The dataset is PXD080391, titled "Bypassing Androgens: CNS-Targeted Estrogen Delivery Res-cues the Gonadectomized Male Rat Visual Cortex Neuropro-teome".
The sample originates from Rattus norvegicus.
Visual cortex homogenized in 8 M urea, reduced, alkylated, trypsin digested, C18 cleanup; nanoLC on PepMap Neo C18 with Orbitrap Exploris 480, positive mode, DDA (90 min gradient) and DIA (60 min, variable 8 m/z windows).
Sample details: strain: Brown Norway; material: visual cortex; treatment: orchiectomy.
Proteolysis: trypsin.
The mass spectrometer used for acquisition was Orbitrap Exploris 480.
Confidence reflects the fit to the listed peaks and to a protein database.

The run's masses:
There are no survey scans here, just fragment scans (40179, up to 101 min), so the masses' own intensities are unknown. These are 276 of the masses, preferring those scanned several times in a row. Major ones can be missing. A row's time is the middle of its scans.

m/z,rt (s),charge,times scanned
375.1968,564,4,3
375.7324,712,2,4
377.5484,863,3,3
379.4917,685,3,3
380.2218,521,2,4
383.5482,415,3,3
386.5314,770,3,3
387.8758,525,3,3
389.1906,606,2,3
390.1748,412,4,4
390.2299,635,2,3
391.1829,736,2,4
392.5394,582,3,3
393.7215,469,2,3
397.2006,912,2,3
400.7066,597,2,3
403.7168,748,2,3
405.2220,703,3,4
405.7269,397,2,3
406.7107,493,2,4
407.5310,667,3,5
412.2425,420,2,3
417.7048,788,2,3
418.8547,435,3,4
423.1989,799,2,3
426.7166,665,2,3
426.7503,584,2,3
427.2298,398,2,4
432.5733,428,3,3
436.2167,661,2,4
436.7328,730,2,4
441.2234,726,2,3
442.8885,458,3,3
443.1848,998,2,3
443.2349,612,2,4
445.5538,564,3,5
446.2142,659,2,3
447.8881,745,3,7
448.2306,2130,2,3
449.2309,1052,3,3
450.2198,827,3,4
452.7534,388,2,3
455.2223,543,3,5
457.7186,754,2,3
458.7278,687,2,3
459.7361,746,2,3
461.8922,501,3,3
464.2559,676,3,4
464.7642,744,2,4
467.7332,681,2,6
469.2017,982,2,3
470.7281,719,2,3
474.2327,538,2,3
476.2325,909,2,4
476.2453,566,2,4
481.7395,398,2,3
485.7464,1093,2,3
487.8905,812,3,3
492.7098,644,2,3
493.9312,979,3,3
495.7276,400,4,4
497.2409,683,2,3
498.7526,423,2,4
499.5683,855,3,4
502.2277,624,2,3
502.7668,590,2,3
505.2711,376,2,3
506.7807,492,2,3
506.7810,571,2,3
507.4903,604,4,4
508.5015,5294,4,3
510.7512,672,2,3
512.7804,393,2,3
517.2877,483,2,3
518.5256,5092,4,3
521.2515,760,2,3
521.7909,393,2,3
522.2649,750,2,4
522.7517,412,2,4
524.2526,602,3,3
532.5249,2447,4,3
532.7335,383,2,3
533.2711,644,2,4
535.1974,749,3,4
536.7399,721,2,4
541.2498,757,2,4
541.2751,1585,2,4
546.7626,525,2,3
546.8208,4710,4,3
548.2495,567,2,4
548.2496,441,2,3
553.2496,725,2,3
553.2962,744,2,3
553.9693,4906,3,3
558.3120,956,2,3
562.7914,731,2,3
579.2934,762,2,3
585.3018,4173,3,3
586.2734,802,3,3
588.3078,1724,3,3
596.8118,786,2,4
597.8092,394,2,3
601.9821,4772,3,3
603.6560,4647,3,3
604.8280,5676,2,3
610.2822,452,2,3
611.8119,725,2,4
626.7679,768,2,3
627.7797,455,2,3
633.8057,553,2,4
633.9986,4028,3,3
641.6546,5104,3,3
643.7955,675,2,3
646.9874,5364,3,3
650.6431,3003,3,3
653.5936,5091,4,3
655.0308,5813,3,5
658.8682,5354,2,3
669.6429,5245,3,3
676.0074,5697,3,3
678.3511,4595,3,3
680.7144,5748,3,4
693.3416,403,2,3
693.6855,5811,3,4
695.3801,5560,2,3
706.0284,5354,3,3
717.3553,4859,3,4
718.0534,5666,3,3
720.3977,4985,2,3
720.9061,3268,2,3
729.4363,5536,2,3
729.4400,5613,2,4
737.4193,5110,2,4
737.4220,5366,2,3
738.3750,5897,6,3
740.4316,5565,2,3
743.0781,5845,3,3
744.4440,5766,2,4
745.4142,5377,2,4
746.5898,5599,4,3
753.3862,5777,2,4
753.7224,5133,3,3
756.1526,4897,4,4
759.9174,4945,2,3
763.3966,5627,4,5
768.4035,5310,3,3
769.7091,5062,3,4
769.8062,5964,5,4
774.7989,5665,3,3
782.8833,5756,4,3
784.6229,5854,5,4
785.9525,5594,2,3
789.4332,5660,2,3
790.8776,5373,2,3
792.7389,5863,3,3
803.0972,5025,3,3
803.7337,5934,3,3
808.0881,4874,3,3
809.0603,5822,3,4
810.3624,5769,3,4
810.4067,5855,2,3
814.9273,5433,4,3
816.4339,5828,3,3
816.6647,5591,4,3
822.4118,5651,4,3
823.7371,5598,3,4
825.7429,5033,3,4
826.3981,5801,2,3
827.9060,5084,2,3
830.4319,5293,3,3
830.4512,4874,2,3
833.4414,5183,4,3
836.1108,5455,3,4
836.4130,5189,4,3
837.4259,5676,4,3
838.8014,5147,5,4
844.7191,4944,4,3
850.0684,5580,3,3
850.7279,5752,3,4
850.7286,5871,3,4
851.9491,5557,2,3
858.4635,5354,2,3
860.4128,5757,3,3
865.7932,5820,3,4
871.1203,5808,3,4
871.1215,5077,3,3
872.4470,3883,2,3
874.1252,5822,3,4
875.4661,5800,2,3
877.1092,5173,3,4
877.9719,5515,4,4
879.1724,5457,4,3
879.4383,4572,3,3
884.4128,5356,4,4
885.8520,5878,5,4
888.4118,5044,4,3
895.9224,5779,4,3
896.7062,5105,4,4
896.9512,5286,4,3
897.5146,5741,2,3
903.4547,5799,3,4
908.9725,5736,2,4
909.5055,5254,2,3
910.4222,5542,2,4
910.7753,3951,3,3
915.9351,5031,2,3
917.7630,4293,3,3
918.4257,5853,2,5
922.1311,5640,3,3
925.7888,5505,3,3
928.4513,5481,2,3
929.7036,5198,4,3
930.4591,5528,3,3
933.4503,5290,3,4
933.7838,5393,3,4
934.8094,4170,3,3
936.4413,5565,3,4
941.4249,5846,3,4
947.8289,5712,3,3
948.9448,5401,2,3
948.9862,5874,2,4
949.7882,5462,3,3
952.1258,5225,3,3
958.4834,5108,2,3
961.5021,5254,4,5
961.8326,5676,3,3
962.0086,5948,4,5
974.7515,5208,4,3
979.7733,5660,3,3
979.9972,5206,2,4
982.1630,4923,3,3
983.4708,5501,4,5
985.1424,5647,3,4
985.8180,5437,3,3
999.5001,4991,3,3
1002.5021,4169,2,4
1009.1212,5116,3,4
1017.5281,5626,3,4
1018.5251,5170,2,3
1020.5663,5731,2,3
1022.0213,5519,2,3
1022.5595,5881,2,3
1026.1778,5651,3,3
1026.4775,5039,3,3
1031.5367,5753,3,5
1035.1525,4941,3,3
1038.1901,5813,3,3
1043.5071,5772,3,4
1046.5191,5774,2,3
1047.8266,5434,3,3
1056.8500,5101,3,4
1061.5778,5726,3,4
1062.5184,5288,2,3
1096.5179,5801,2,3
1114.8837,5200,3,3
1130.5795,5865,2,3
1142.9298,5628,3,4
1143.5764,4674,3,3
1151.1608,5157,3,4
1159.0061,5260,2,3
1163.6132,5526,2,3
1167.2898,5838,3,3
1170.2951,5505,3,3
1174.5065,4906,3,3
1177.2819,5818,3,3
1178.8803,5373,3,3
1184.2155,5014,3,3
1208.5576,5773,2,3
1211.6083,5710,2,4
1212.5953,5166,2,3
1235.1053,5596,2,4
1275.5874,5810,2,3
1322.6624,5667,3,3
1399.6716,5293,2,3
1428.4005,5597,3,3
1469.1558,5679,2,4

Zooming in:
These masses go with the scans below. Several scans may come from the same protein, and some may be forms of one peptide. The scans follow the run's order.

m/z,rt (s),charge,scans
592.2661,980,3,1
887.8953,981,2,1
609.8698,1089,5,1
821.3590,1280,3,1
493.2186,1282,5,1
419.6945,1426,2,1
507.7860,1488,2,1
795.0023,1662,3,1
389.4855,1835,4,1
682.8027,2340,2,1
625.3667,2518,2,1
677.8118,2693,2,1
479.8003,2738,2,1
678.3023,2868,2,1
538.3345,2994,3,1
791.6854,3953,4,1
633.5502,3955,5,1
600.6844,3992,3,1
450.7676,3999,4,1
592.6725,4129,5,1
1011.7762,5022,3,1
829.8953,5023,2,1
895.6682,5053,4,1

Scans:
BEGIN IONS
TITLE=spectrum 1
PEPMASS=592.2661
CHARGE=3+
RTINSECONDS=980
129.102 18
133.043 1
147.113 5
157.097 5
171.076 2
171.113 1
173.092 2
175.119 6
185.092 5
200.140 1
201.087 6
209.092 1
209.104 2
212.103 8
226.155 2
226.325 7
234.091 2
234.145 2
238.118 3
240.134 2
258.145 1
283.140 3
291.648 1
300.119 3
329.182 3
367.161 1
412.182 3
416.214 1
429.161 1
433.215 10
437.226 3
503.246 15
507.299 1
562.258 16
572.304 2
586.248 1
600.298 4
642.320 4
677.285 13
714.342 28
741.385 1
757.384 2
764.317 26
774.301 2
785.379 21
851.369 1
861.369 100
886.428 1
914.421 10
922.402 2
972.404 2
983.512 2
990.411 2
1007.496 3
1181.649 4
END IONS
Ions assigned: 157.097: SP-CO internal; 173.092: AE-CO internal; 175.119: y1; 185.092: SP internal; 200.140: b2; 201.087: AE internal; 212.103: PN internal; 283.140: PNA internal; 291.648: b6-H2O²⁺; 300.119: PSD internal; 329.182: b3; 412.182: PNAE internal; 416.214: b4; 429.161: EPSD internal; 433.215: y4; 503.246: b5; 562.258: y5; 572.304: a6; 600.298: b6; 677.285: y6; 714.342: b7; 757.384: a8; 764.317: y7; 785.379: b8; 861.369: y8; 886.428: a9; 914.421: b9; 972.404: y9-H2O; 990.411: y9
Putative IDs:
1. KAESSPNAEPSDEGNSR (99%)

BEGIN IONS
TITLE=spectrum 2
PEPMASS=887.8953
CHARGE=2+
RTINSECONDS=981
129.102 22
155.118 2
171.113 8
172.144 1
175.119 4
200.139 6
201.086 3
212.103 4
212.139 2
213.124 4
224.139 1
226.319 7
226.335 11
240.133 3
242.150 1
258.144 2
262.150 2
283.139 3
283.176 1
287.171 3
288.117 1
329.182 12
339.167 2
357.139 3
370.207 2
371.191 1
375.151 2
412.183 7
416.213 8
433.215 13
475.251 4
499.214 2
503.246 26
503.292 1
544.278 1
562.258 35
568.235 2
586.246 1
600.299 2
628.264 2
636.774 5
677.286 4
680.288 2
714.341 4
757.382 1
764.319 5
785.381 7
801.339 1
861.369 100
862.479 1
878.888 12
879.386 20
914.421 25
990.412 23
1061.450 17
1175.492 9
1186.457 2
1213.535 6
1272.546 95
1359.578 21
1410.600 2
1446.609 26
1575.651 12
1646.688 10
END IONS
Same neutral mass as scan 1, at another charge and at about the same time. Recurring here: that scan's b9, y1, y4, y5, y6, y7, y8 and y9.
Ions assigned: 172.144: a2; 175.119: y1; 200.139: b2; 201.086: AE internal; 212.103: PN internal; 262.150: y2; 283.139: PNA internal; 288.117: AES internal; 329.182: b3; 375.151: AESS internal; 412.183: PNAE internal; 416.213: b4; 433.215: y4; 475.251: a5; 503.246: b5; 562.258: y5; 600.299: b6; 628.264: y12-NH3²⁺; 636.774: y12²⁺; 677.286: y6; 680.288: y13²⁺; 714.341: b7; 757.382: a8; 764.319: y7; 785.381: b8; 861.369: y8; 878.888: parent-H2O²⁺; 879.386: parent-NH3²⁺; 914.421: b9; 990.412: y9; 1061.450: y10; 1175.492: y11; 1213.535: b12; 1272.546: y12; 1359.578: y13; 1446.609: y14; 1575.651: y15; 1646.688: y16
Putative IDs:
1. KAESSPNAEPSDEGNSR (99%)

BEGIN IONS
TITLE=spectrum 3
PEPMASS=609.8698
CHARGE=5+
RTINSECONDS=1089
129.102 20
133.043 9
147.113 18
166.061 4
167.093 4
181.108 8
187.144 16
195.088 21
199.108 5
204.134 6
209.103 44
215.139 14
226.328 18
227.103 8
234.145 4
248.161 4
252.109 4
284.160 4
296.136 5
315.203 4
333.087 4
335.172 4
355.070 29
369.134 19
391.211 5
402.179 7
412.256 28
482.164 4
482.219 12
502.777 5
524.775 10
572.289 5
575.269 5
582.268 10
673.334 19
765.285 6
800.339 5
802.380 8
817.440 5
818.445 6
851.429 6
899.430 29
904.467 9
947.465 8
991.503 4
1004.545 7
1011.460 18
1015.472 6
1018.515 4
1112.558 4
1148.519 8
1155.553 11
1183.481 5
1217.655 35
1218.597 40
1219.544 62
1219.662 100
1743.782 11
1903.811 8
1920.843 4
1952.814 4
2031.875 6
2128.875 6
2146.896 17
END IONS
Ions assigned: 129.102: y1-H2O; 133.043: Imm-C(cam); 147.113: y1; 167.093: a2; 195.088: b2; 296.136: b3; 315.203: y3; 412.256: y4; 572.289: y5; 673.334: y6; 800.339: b7; 802.380: y7; 899.430: y8; 1743.782: b15; 1903.811: b16; 2031.875: b17; 2128.875: b18-H2O; 2146.896: b18
Putative IDs:
1. GHTC(+57.02)KTDQHGKPHC(+57.02)VC(+57.02)QDPETC(+57.02)PPAK (99%)
Likely also present: AHC(+57.02)IQQM(+15.99)TSK, 2+, precursor 610.28. Ions: 209.103: b2; 234.145: y2; 369.134: b3; 482.219: b4; 851.429: y7; 1011.460: y8; 1148.519: y9

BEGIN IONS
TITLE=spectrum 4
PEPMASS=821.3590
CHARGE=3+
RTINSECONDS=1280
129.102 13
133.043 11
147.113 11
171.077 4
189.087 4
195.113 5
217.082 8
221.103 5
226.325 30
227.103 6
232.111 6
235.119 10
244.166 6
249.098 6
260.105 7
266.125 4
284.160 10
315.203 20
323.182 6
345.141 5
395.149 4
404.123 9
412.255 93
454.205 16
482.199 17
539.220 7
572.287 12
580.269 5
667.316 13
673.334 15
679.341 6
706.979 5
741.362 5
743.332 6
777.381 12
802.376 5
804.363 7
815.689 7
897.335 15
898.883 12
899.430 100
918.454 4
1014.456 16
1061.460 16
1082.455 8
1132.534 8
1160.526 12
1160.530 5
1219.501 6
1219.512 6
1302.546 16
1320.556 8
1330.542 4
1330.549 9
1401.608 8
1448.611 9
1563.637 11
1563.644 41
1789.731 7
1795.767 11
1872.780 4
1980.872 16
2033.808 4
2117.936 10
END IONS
Against scan 3, the neutral mass is about 583.26 Da lighter. The peaks in common include scan 3's y1, y3, y4, y5, y6, y7 and y8. Moved by the same mass: scan 3's b7 to 217.082 (b2 here), b15 to 1160.526 (b10 here), b16 to 1320.556 (b11 here), b17 to 1448.611 (b12 here), b18 to 1563.644 (b13 here).
Ions assigned: 129.102: y1-H2O; 133.043: Imm-C(cam); 147.113: y1; 189.087: a2; 195.113: PP internal; 217.082: b2; 227.103: PE internal; 232.111: C(+57.02)V-CO internal; 235.119: PH internal; 260.105: C(+57.02)V internal; 266.125: QH internal; 315.203: y3; 323.182: HGK internal; 345.141: b3; 395.149: PHC(+57.02) internal; 404.123: C(+57.02)QD internal; 412.255: y4; 454.205: a4; 482.199: b4; 539.220: b5; 572.287: y5; 667.316: b6; 673.334: y6; 802.376: y7; 815.689: parent-NH3³⁺; 899.430: y8; 1014.456: y9; 1061.460: b9; 1132.534: a10; 1160.526: b10; 1302.546: y11; 1320.556: b11; 1401.608: y12; 1448.611: b12; 1563.644: b13; 1789.731: b15; 1795.767: y15; 1872.780: b16-H2O; 1980.872: y17; 2117.936: y18
Putative IDs:
1. TDQHGKPHC(+57.02)VC(+57.02)QDPETC(+57.02)PPAK (99%)

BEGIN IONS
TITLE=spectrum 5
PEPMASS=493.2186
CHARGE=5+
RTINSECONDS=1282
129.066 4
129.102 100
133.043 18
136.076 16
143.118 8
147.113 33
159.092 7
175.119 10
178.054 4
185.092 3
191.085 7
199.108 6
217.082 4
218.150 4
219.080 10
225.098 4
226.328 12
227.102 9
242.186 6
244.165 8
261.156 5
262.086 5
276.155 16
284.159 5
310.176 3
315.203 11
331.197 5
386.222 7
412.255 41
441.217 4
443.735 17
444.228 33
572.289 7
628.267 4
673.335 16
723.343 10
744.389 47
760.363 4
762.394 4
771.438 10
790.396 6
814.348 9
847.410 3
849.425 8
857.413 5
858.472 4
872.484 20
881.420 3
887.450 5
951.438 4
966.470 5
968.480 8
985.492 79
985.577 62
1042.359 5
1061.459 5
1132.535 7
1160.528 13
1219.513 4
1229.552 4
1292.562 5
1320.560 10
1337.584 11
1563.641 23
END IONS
Same neutral mass as scan 4, in a different charge state and at about the same time. The peaks in common include that scan's b10, b11, b13, y1, y3, y4, y5 and y6.
Ions assigned: 129.102: y1-H2O; 133.043: Imm-C(cam); 147.113: y1; 217.082: b2; 218.150: y2; 315.203: y3; 412.255: y4; 441.217: y8-H2O²⁺; 572.289: y5; 673.335: y6; 881.420: y8-H2O; 1061.459: b9; 1132.535: a10; 1160.528: b10; 1292.562: a11; 1320.560: b11; 1563.641: b13
Putative IDs:
1. TDQHGKPHC(+57.02)VC(+57.02)QDPETC(+57.02)PPAK (99%)

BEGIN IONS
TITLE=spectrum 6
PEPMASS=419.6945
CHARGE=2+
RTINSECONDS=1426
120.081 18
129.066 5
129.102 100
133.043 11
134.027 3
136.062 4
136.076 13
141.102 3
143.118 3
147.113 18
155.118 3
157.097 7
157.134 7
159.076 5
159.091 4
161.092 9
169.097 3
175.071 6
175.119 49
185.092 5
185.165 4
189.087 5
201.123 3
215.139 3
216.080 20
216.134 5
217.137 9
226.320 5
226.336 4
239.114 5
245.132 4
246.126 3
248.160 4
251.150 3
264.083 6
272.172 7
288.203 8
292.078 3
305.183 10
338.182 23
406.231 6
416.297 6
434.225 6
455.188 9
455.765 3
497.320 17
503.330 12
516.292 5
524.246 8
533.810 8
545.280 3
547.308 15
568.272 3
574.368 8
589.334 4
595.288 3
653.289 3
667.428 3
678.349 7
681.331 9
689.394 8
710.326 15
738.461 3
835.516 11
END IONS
Ions assigned: 129.102: y1-H2O; 133.043: a1; 147.113: y1; 248.160: y2; 264.083: a2; 292.078: b2; 305.183: y3; 434.225: y4; 547.308: y5; 678.349: y6
Putative IDs:
1. C(+57.02)MLEGTK (90%)
Likely also present: HTTDLDASKIR, 3+, precursor 419.56. Ions: 175.119: y1; 239.114: b2; 288.203: y2; 416.297: y3; 455.188: b4; 503.330: y4; 568.272: b5; 574.368: y5; 689.394: y6

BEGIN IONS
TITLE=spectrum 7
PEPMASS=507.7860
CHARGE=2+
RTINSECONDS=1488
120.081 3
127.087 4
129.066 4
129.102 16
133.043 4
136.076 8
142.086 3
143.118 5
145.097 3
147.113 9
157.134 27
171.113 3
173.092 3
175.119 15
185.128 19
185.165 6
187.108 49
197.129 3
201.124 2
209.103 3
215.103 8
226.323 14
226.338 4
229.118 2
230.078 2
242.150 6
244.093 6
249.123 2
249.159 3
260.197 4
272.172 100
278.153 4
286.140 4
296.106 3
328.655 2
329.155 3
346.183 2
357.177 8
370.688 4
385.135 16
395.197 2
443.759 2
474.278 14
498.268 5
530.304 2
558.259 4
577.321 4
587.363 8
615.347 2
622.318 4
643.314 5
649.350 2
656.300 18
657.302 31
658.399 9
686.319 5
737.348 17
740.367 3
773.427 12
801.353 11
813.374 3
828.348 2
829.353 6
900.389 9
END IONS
Ions assigned: 129.066: b2; 129.102: y1-H2O; 147.113: y1; 242.150: b3; 357.177: b4; 443.759: y8²⁺; 474.278: y4; 587.363: y5; 658.399: y6; 773.427: y7
Putative IDs:
1. AGLDAIGNRK (90%)

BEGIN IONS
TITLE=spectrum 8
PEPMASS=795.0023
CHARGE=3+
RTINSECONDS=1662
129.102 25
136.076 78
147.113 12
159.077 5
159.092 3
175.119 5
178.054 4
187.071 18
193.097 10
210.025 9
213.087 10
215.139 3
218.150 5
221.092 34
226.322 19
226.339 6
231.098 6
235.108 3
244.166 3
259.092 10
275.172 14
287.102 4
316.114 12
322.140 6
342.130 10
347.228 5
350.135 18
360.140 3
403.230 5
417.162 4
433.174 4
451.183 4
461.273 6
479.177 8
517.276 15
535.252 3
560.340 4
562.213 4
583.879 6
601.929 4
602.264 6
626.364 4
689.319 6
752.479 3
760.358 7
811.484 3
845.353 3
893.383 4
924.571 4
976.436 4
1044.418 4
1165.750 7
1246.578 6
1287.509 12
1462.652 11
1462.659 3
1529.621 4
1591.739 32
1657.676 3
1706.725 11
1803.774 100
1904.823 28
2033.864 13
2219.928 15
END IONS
Ions assigned: 129.102: y1-H2O; 136.076: Imm-Y; 147.113: y1; 159.077: GE-CO internal; 187.071: GE internal; 193.097: a2; 213.087: PD internal; 218.150: y2; 221.092: b2; 231.098: ET internal; 259.092: EE internal; 275.172: y3; 316.114: GEE internal; 322.140: a3; 342.130: PDE internal; 350.135: b3; 360.140: EET internal; 403.230: y4; 417.162: GEET internal; 451.183: a4; 479.177: b4; 517.276: y5; 562.213: b5-H2O; 689.319: y7; 760.358: y8; 845.353: y16-NH3²⁺; 893.383: y17-H2O²⁺; 976.436: y10; 1246.578: y12; 1462.652: y14; 1706.725: y16; 1803.774: y17; 1904.823: y18; 2033.864: y19; 2219.928: y21
Putative IDs:
1. YGEETPDESENRSEAGDNQGAK (99%)

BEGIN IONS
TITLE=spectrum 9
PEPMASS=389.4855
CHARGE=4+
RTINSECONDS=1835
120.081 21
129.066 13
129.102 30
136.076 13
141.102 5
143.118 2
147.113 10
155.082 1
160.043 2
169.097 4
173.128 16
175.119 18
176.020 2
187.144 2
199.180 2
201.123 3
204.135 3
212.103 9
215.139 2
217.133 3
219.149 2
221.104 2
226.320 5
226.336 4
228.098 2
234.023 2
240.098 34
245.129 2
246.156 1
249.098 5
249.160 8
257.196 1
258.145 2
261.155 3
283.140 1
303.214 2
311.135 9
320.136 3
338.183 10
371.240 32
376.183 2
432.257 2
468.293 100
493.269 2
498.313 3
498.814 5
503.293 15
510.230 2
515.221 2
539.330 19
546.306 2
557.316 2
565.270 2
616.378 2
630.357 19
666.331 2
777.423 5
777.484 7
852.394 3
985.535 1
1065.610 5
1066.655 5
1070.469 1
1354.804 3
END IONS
Ions assigned: 129.102: y1-H2O; 147.113: y1; 173.128: a2; 201.123: b2; 261.155: y2; 376.183: y3; 432.257: b12³⁺; 493.269: y9²⁺; 557.316: y10²⁺; 985.535: y9; 1066.655: b10; 1354.804: y12
Putative IDs:
1. SLLKKPDGVKIN(+0.98)NK (60%)
2. SLLKKPDGVKINN(+0.98)K (10%)
3. none of these (30%)
The peaks do not settle the modification site.

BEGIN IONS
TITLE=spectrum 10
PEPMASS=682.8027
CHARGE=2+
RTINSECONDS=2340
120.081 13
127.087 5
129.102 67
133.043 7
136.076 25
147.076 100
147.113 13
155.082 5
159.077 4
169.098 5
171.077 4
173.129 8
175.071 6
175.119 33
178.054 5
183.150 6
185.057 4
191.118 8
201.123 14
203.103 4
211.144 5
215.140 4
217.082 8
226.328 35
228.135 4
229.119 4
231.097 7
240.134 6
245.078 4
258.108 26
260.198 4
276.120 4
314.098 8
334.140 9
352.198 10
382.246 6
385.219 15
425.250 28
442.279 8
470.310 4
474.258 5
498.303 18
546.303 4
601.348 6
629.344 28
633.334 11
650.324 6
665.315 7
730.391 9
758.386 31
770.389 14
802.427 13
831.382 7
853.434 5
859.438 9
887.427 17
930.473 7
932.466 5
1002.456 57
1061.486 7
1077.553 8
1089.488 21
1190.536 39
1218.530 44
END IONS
Ions assigned: 147.076: y1; 258.108: y2-H2O; 276.120: y2; 385.219: b3; 470.310: a4; 498.303: b4; 601.348: a5; 629.344: b5; 730.391: a6; 758.386: b6; 859.438: a7; 887.427: b7; 1002.456: b8; 1061.486: a9; 1089.488: b9; 1190.536: a10; 1218.530: b10
Putative IDs:
1. RVEIMEEDSEQ (99%)

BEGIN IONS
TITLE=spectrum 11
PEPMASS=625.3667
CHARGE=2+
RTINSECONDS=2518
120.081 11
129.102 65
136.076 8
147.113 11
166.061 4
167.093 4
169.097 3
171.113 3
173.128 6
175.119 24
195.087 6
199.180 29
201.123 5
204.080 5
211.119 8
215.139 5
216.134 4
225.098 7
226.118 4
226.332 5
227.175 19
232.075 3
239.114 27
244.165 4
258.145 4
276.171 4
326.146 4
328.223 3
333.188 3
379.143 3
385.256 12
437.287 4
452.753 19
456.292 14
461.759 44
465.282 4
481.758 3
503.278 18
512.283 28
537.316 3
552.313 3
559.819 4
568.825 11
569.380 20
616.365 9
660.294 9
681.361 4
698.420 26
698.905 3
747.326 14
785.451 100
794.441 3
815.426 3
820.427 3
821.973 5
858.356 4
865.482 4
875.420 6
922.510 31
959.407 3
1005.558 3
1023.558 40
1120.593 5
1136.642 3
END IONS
Ions assigned: 169.097: AP internal; 175.119: y1; 199.180: a2; 211.119: TH-CO internal; 215.139: LT internal; 225.098: HS internal; 227.175: b2; 239.114: TH internal; 326.146: THS internal; 328.223: b3; 385.256: y3; 437.287: a4; 452.753: y8-H2O²⁺; 456.292: y4; 461.759: y8²⁺; 465.282: b4; 503.278: y9-H2O²⁺; 512.283: y9²⁺; 552.313: b5; 559.819: y10-H2O²⁺; 568.825: y10²⁺; 569.380: y5; 616.365: parent-H2O²⁺; 681.361: b6; 698.420: y6; 785.451: y7; 794.441: b7; 865.482: b8; 922.510: y8; 1023.558: y9; 1136.642: y10
Putative IDs:
1. ILTHSELAPLR (99%)

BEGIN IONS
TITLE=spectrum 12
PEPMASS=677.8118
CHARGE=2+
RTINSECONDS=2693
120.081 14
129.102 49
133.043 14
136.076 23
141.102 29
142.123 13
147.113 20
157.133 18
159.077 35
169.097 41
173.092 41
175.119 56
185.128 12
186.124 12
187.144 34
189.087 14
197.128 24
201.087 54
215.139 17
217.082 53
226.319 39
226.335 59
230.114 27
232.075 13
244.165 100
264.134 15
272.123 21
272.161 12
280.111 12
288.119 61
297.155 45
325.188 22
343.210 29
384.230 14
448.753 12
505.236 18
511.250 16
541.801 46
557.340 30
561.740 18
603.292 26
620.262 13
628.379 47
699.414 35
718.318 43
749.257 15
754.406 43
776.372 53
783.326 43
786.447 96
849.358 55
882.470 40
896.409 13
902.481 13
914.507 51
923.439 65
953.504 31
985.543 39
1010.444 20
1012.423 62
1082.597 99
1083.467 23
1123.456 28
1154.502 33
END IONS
Ions assigned: 129.102: y1-H2O; 136.076: Imm-Y; 147.113: y1; 187.144: a2; 197.128: b2-H2O; 215.139: b2; 244.165: y2; 325.188: b3-H2O; 561.740: y10-H2O²⁺; 603.292: y6; 718.318: y7; 849.358: y8; 1012.423: y9; 1123.456: y10-NH3
Putative IDs:
1. LTQYMDGNGMPK (99%)
Likely also present: SALPAQSAATLPAR, 2+, precursor 677.38. Ions: 159.077: b2; 175.119: y1; 272.161: b3; 343.210: y3; 557.340: y5; 628.379: y6; 699.414: y7; 786.447: y8; 914.507: y9; 985.543: y10; 1082.597: y11

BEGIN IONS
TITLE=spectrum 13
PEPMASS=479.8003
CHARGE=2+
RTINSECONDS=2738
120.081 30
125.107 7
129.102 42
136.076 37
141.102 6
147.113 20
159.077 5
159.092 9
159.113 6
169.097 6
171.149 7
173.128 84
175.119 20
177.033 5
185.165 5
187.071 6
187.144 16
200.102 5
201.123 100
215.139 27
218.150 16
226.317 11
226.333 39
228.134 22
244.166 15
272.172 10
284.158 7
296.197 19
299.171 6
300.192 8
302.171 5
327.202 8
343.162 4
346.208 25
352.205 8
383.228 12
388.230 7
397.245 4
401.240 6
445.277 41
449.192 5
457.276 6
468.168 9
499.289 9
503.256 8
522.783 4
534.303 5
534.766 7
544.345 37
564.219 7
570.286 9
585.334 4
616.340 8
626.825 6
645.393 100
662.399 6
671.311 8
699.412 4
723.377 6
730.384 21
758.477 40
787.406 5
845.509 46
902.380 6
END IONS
Ions assigned: 129.102: y1-H2O; 147.113: y1; 173.128: a2; 187.144: IT-CO internal; 200.102: QA internal; 201.123: b2; 215.139: IT internal; 218.150: y2; 228.134: VQ internal; 284.158: SIT-H2O internal; 296.197: b3-H2O; 299.171: VQA internal; 300.192: TVV internal; 302.171: SIT internal; 327.202: VVQ internal; 346.208: y3; 397.245: b4-H2O; 401.240: SITV internal; 445.277: y4; 544.345: y5; 645.393: y6; 758.477: y7; 845.509: y8
Putative IDs:
1. LSITVVQAK (99%)

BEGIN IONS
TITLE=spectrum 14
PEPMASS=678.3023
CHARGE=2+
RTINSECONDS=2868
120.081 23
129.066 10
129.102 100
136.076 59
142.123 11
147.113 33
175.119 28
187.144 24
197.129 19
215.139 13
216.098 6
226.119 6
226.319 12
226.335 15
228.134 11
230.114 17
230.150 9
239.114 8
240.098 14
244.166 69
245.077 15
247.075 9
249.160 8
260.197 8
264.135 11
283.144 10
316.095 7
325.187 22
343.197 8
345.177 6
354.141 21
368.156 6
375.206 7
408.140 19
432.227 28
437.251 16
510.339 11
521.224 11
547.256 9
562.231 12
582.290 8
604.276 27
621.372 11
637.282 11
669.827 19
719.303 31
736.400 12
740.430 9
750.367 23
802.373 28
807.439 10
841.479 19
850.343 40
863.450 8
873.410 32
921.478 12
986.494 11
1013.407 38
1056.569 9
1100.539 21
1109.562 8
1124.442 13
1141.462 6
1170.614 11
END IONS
Compared with scan 12, this peptide measures about 0.98 Da heavier. Shared peaks include scan 12's b2, y1 and y2. Moved by the same mass: scan 12's y6 to 604.276, y7 to 719.303, y8 to 850.343, y9 to 1013.407.
Ions assigned: 129.102: y1-H2O; 136.076: Imm-Y; 147.113: y1; 187.144: a2; 197.129: b2-H2O; 215.139: b2; 244.166: y2; 325.187: b3-H2O; 343.197: b3; 375.206: y3; 432.227: y4; 547.256: y5; 562.231: y10-H2O²⁺; 604.276: y6; 719.303: y7; 850.343: y8; 1013.407: y9; 1124.442: y10-NH3; 1141.462: y10
Putative IDs:
1. LTQYMDGN(+0.98)GMPK (99%)

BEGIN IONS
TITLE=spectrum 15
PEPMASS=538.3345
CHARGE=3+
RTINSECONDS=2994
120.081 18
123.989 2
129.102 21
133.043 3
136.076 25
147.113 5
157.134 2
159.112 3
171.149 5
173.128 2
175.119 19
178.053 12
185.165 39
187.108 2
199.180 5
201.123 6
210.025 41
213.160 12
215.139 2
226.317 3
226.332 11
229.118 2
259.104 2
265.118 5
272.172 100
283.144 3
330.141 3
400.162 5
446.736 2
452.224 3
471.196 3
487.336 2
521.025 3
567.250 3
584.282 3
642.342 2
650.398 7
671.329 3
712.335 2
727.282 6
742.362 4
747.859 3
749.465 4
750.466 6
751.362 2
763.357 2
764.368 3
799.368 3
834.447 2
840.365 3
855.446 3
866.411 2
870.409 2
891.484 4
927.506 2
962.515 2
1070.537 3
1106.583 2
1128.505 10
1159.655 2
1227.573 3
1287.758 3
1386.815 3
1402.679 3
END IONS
Ions assigned: 129.102: y1-H2O; 147.113: y1; 159.112: y3²⁺; 199.180: a2; 1159.655: y10; 1287.758: y11; 1386.815: y12
Putative IDs:
1. ILVKKEELTLEGIK (90%)
Likely also present: IVGSNASQLAHFDPR, 3+, precursor 537.95. Ions: 175.119: y1; 213.160: b2; 272.172: y2; 671.329: y5; 742.362: y6; 855.446: y7; 1070.537: y9

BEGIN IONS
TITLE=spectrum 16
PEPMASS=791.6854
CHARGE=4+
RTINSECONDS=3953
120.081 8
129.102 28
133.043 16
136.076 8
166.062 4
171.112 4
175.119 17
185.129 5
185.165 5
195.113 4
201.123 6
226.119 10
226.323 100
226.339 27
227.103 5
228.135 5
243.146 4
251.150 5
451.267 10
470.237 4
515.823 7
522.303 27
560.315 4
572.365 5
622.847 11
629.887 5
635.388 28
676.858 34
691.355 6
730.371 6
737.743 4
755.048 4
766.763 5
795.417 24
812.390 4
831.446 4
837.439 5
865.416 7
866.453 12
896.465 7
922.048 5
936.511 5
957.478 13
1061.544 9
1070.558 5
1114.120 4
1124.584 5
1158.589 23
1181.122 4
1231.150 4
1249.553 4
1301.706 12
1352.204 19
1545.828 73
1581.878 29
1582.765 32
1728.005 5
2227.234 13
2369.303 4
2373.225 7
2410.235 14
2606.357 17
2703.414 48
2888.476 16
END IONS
Ions assigned: 133.043: Imm-C(cam); 136.076: Imm-Y; 175.119: y1; 228.135: b2; 451.267: y3; 515.823: b9²⁺; 522.303: y4; 572.365: b10²⁺; 635.388: y5; 766.763: b21³⁺; 795.417: y6; 866.453: y7; 1114.120: b20²⁺; 1231.150: y22²⁺; 1728.005: b15; 2227.234: b20; 2369.303: b22
Putative IDs:
1. INKPIHTIILNPHVHLVGDDAAC(+57.02)IAYIR (90%)

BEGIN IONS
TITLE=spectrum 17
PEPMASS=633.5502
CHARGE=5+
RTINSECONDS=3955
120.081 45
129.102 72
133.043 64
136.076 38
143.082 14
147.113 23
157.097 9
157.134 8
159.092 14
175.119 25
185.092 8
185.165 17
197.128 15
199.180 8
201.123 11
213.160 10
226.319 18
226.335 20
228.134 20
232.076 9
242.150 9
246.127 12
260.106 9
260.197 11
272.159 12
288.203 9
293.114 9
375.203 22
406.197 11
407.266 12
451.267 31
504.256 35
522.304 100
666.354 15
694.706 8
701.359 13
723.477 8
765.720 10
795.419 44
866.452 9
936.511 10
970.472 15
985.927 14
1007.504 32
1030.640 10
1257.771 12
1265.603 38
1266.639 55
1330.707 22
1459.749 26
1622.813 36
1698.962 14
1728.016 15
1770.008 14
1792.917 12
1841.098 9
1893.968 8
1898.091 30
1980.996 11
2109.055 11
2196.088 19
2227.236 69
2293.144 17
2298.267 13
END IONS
Same neutral mass as scan 16, at another charge and at about the same time. Shared peaks include scan 16's b2, b15, b20, y1, y3, y4, y6 and y7.
Ions assigned: 133.043: Imm-C(cam); 136.076: Imm-Y; 175.119: y1; 228.134: b2; 288.203: y2; 451.267: y3; 522.304: y4; 795.419: y6; 866.452: y7; 1030.640: b9; 1257.771: b11; 1728.016: b15; 1841.098: b16; 2227.236: b20; 2298.267: b21
Putative IDs:
1. INKPIHTIILNPHVHLVGDDAAC(+57.02)IAYIR (90%)
Likely also present: AAVPSGASTGIYEALELRDNDKTR, 4+, precursor 634.33. Ions: 143.082: b2; 242.150: b3; 1330.707: y11; 1459.749: y12; 1622.813: y13; 1792.917: y15; 1893.968: y16; 1980.996: y17; 2109.055: y19; 2196.088: y20; 2293.144: y21

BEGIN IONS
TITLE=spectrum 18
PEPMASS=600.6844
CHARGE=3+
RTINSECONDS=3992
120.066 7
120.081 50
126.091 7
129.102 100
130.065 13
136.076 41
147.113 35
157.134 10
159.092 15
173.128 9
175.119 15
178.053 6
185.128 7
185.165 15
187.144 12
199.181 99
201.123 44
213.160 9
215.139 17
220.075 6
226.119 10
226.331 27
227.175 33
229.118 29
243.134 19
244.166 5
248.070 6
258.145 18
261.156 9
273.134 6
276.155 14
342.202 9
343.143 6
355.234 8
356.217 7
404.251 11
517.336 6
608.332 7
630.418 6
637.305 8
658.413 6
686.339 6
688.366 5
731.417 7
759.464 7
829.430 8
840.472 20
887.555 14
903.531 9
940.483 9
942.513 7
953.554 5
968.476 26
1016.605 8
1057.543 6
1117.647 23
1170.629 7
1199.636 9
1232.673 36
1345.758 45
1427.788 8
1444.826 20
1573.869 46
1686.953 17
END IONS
Ions assigned: 129.102: y1-H2O; 147.113: y1; 185.165: VL-CO internal; 199.181: a2; 201.123: EV-CO internal; 213.160: VL internal; 215.139: LE-CO internal; 227.175: b2; 229.118: EV internal; 243.134: LE internal; 258.145: y2-H2O; 276.155: y2; 342.202: LEV internal; 356.217: b3; 404.251: y3; 517.336: y4; 608.332: y10-NH3²⁺; 630.418: y5; 759.464: y6; 887.555: y7; 1016.605: y8; 1117.647: y9; 1170.629: b10; 1232.673: y10; 1345.758: y11; 1427.788: y12-NH3; 1444.826: y12; 1573.869: y13; 1686.953: y14
Putative IDs:
1. LLEVLDTEKELLKEK (99%)

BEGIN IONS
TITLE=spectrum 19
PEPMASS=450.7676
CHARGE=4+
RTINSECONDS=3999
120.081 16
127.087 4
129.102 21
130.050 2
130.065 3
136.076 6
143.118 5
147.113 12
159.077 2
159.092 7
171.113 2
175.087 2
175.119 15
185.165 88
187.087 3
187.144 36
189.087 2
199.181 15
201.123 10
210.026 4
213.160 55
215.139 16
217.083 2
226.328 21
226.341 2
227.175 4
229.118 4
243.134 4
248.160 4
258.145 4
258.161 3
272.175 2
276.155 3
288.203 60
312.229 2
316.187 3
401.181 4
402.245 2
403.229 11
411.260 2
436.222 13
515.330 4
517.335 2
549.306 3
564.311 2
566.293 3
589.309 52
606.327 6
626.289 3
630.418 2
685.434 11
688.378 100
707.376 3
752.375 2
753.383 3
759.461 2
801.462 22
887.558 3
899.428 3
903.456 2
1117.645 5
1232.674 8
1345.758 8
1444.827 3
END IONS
Same neutral mass as scan 18, in a different charge state and at about the same time. The peaks in common include that scan's y4, y5, y6, y7, y9, y10, y11 and y12.
Ions assigned: 129.102: y1-H2O; 147.113: y1; 199.181: a2; 227.175: b2; 258.145: y2-H2O; 276.155: y2; 517.335: y4; 630.418: y5; 759.461: y6; 887.558: y7; 1117.645: y9; 1232.674: y10; 1345.758: y11; 1444.827: y12
Putative IDs:
1. LLEVLDTEKELLKEK (90%)

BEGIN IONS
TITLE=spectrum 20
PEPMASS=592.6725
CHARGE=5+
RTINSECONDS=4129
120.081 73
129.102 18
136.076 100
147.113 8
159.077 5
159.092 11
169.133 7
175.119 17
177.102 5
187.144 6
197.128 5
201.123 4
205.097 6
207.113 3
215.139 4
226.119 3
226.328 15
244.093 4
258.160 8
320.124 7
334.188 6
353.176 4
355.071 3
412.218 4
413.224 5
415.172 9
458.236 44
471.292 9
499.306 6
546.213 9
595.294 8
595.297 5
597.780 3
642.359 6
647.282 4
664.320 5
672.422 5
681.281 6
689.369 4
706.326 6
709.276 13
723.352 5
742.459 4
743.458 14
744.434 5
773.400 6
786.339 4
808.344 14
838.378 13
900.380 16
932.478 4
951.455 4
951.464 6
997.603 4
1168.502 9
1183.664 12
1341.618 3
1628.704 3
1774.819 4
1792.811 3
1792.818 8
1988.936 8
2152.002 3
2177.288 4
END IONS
Ions assigned: 120.081: Imm-F; 136.076: Imm-Y; 159.092: Imm-W; 169.133: PV-CO internal; 175.119: y1; 197.128: PV internal; 244.093: NE internal; 334.188: PVH internal; 353.176: y6-H2O²⁺; 415.172: b3; 458.236: y4; 546.213: b4; 595.294: y5; 597.780: y10²⁺; 681.281: a5; 706.326: y6-NH3; 709.276: b5; 723.352: y6; 808.344: b6; 838.378: y7; 951.464: y8; 1341.618: y11; 1774.819: y14-H2O; 1792.818: y14; 1988.936: y16; 2152.002: y17
Putative IDs:
1. NYHMYVYPVHWQFNELDQHPADR (99%)

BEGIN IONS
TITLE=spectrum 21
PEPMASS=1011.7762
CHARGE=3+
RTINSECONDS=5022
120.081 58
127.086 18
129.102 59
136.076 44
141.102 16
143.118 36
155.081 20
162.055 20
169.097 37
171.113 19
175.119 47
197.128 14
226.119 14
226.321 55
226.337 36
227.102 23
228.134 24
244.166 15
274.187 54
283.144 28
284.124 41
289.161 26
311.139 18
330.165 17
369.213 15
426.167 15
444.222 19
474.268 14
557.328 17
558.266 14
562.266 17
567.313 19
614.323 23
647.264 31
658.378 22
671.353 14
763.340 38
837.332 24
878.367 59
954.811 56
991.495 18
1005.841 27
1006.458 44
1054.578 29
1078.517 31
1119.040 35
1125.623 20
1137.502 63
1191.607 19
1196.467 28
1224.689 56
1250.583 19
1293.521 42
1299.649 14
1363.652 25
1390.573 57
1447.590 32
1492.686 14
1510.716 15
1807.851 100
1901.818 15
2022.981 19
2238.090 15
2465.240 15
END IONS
Ions assigned: 120.081: Imm-F; 175.119: y1; 289.161: y2; 647.264: y11²⁺; 837.332: y7; 1196.467: y10; 1293.521: y11; 1390.573: y12; 1447.590: y13; 1901.818: y18
Putative IDs:
1. GAINMGDAFSPAPAGTQGPPPMMGMNMN(+0.98)NR (40%)
2. GAINMGDAFSPAPAGTQGPPPMMGMN(+0.98)MNNR (40%)
3. GAINMGDAFSPAPAGTQGPPPMMGMNMNN(+0.98)R (5%)
4. none of these (15%)
The peaks do not settle the modification site.

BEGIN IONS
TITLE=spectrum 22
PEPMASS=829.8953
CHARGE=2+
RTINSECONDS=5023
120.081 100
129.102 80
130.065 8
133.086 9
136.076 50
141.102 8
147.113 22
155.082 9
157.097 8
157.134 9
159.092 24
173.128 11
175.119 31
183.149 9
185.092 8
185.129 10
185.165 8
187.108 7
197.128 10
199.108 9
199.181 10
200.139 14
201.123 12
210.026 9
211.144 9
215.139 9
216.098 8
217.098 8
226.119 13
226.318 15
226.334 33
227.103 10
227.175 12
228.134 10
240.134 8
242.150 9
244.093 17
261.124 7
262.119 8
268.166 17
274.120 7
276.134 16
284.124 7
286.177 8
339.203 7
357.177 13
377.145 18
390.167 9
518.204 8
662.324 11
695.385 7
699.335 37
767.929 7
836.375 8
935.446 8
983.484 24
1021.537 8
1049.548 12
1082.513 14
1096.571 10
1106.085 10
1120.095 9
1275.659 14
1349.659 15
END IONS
Ions assigned: 120.081: Imm-F; 129.102: y1-H2O; 136.076: Imm-Y; 147.113: y1; 159.092: Imm-W; 262.119: b2; 377.145: b3; 390.167: PYE internal; 699.335: y5; 983.484: y8; 1096.571: y9
Putative IDs:
1. FNDWLGNLPYEYK (99%)

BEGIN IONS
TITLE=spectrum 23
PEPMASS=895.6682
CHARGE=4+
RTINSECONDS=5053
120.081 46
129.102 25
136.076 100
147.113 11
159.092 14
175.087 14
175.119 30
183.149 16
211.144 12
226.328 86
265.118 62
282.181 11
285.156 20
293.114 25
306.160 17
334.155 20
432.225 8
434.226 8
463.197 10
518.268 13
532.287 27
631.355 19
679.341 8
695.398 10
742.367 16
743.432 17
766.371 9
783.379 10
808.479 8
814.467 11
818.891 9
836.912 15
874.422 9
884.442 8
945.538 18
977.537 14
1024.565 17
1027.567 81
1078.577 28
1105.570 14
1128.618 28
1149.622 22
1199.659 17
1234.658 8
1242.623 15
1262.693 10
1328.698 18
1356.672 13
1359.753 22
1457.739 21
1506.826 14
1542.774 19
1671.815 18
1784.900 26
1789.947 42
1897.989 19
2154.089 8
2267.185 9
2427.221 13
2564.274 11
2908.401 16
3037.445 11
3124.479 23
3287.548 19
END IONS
Ions assigned: 136.076: Imm-Y; 175.119: y1; 265.118: a2; 285.156: LNG internal; 293.114: b2; 695.398: y6; 808.479: y7; 884.442: y22³⁺; 945.538: y8; 1105.570: y9; 1242.623: y10; 1356.672: y11; 1542.774: y13; 1671.815: y14; 1784.900: y15; 1897.989: y16; 2154.089: y18; 2267.185: y19; 2427.221: y20; 2564.274: y21; 2908.401: y25; 3037.445: y26; 3124.479: y27; 3287.548: y28
Putative IDs:
1. EYYSEADASHC(+57.02)IQQILESVNHC(+57.02)HLNGIVHR (99%)

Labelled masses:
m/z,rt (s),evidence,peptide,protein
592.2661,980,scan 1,KAESSPNAEPSDEGNSR,Sparcl1
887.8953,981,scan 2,KAESSPNAEPSDEGNSR,Sparcl1
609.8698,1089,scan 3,GHTC(+57.02)KTDQHGKPHC(+57.02)VC(+57.02)QDPETC(+57.02)PPAK,Sparcl1
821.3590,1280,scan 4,TDQHGKPHC(+57.02)VC(+57.02)QDPETC(+57.02)PPAK,Sparcl1
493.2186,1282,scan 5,TDQHGKPHC(+57.02)VC(+57.02)QDPETC(+57.02)PPAK,Sparcl1
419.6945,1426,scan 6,C(+57.02)MLEGTK,Sparcl1
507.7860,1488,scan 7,AGLDAIGNRK,Sparcl1
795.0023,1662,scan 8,YGEETPDESENRSEAGDNQGAK,Sparcl1
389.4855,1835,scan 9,SLLKKPDGVKIN(+0.98)NK (uncertain),"Camk2d, if the peptide is right"
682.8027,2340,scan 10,RVEIMEEDSEQ,Usp14
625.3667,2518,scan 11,ILTHSELAPLR,Sparcl1
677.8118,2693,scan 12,LTQYMDGNGMPK,Camk2d
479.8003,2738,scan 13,LSITVVQAK,Tollip
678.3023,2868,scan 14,LTQYMDGN(+0.98)GMPK,Camk2d
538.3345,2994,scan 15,ILVKKEELTLEGIK,Eif4a2
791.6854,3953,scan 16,INKPIHTIILNPHVHLVGDDAAC(+57.02)IAYIR,Camk2d
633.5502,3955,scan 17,INKPIHTIILNPHVHLVGDDAAC(+57.02)IAYIR,Camk2d
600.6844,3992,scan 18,LLEVLDTEKELLKEK,Ccdc91
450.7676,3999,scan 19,LLEVLDTEKELLKEK,Ccdc91
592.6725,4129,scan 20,NYHMYVYPVHWQFNELDQHPADR,Sparcl1
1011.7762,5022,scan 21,GAINMGDAFSPAPAGTQGPPPMMGMNMN(+0.98)NR (site uncertain),Pspc1
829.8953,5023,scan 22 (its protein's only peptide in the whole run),FNDWLGNLPYEYK,Mpped2 (rests on one peptide)
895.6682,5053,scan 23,EYYSEADASHC(+57.02)IQQILESVNHC(+57.02)HLNGIVHR,Camk2d

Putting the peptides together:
- Scans 1, 2, 3, 4, 5, 6, 7, 8, 11 and 20: 8 peptides of SPARC-like protein 1 (Sparcl1, P24054). These scans cover residues 286-295, 358-396, 411-436, 460-466 and 554-587 of its 634 residues.
- Scans 12, 14, 16, 17 and 23: 3 peptides of Calcium/calmodulin-dependent protein kinase type II subunit delta (Camk2d, P15791). These scans cover residues 106-135 and 440-479 of its 533 residues. Scan 9 may belong here too.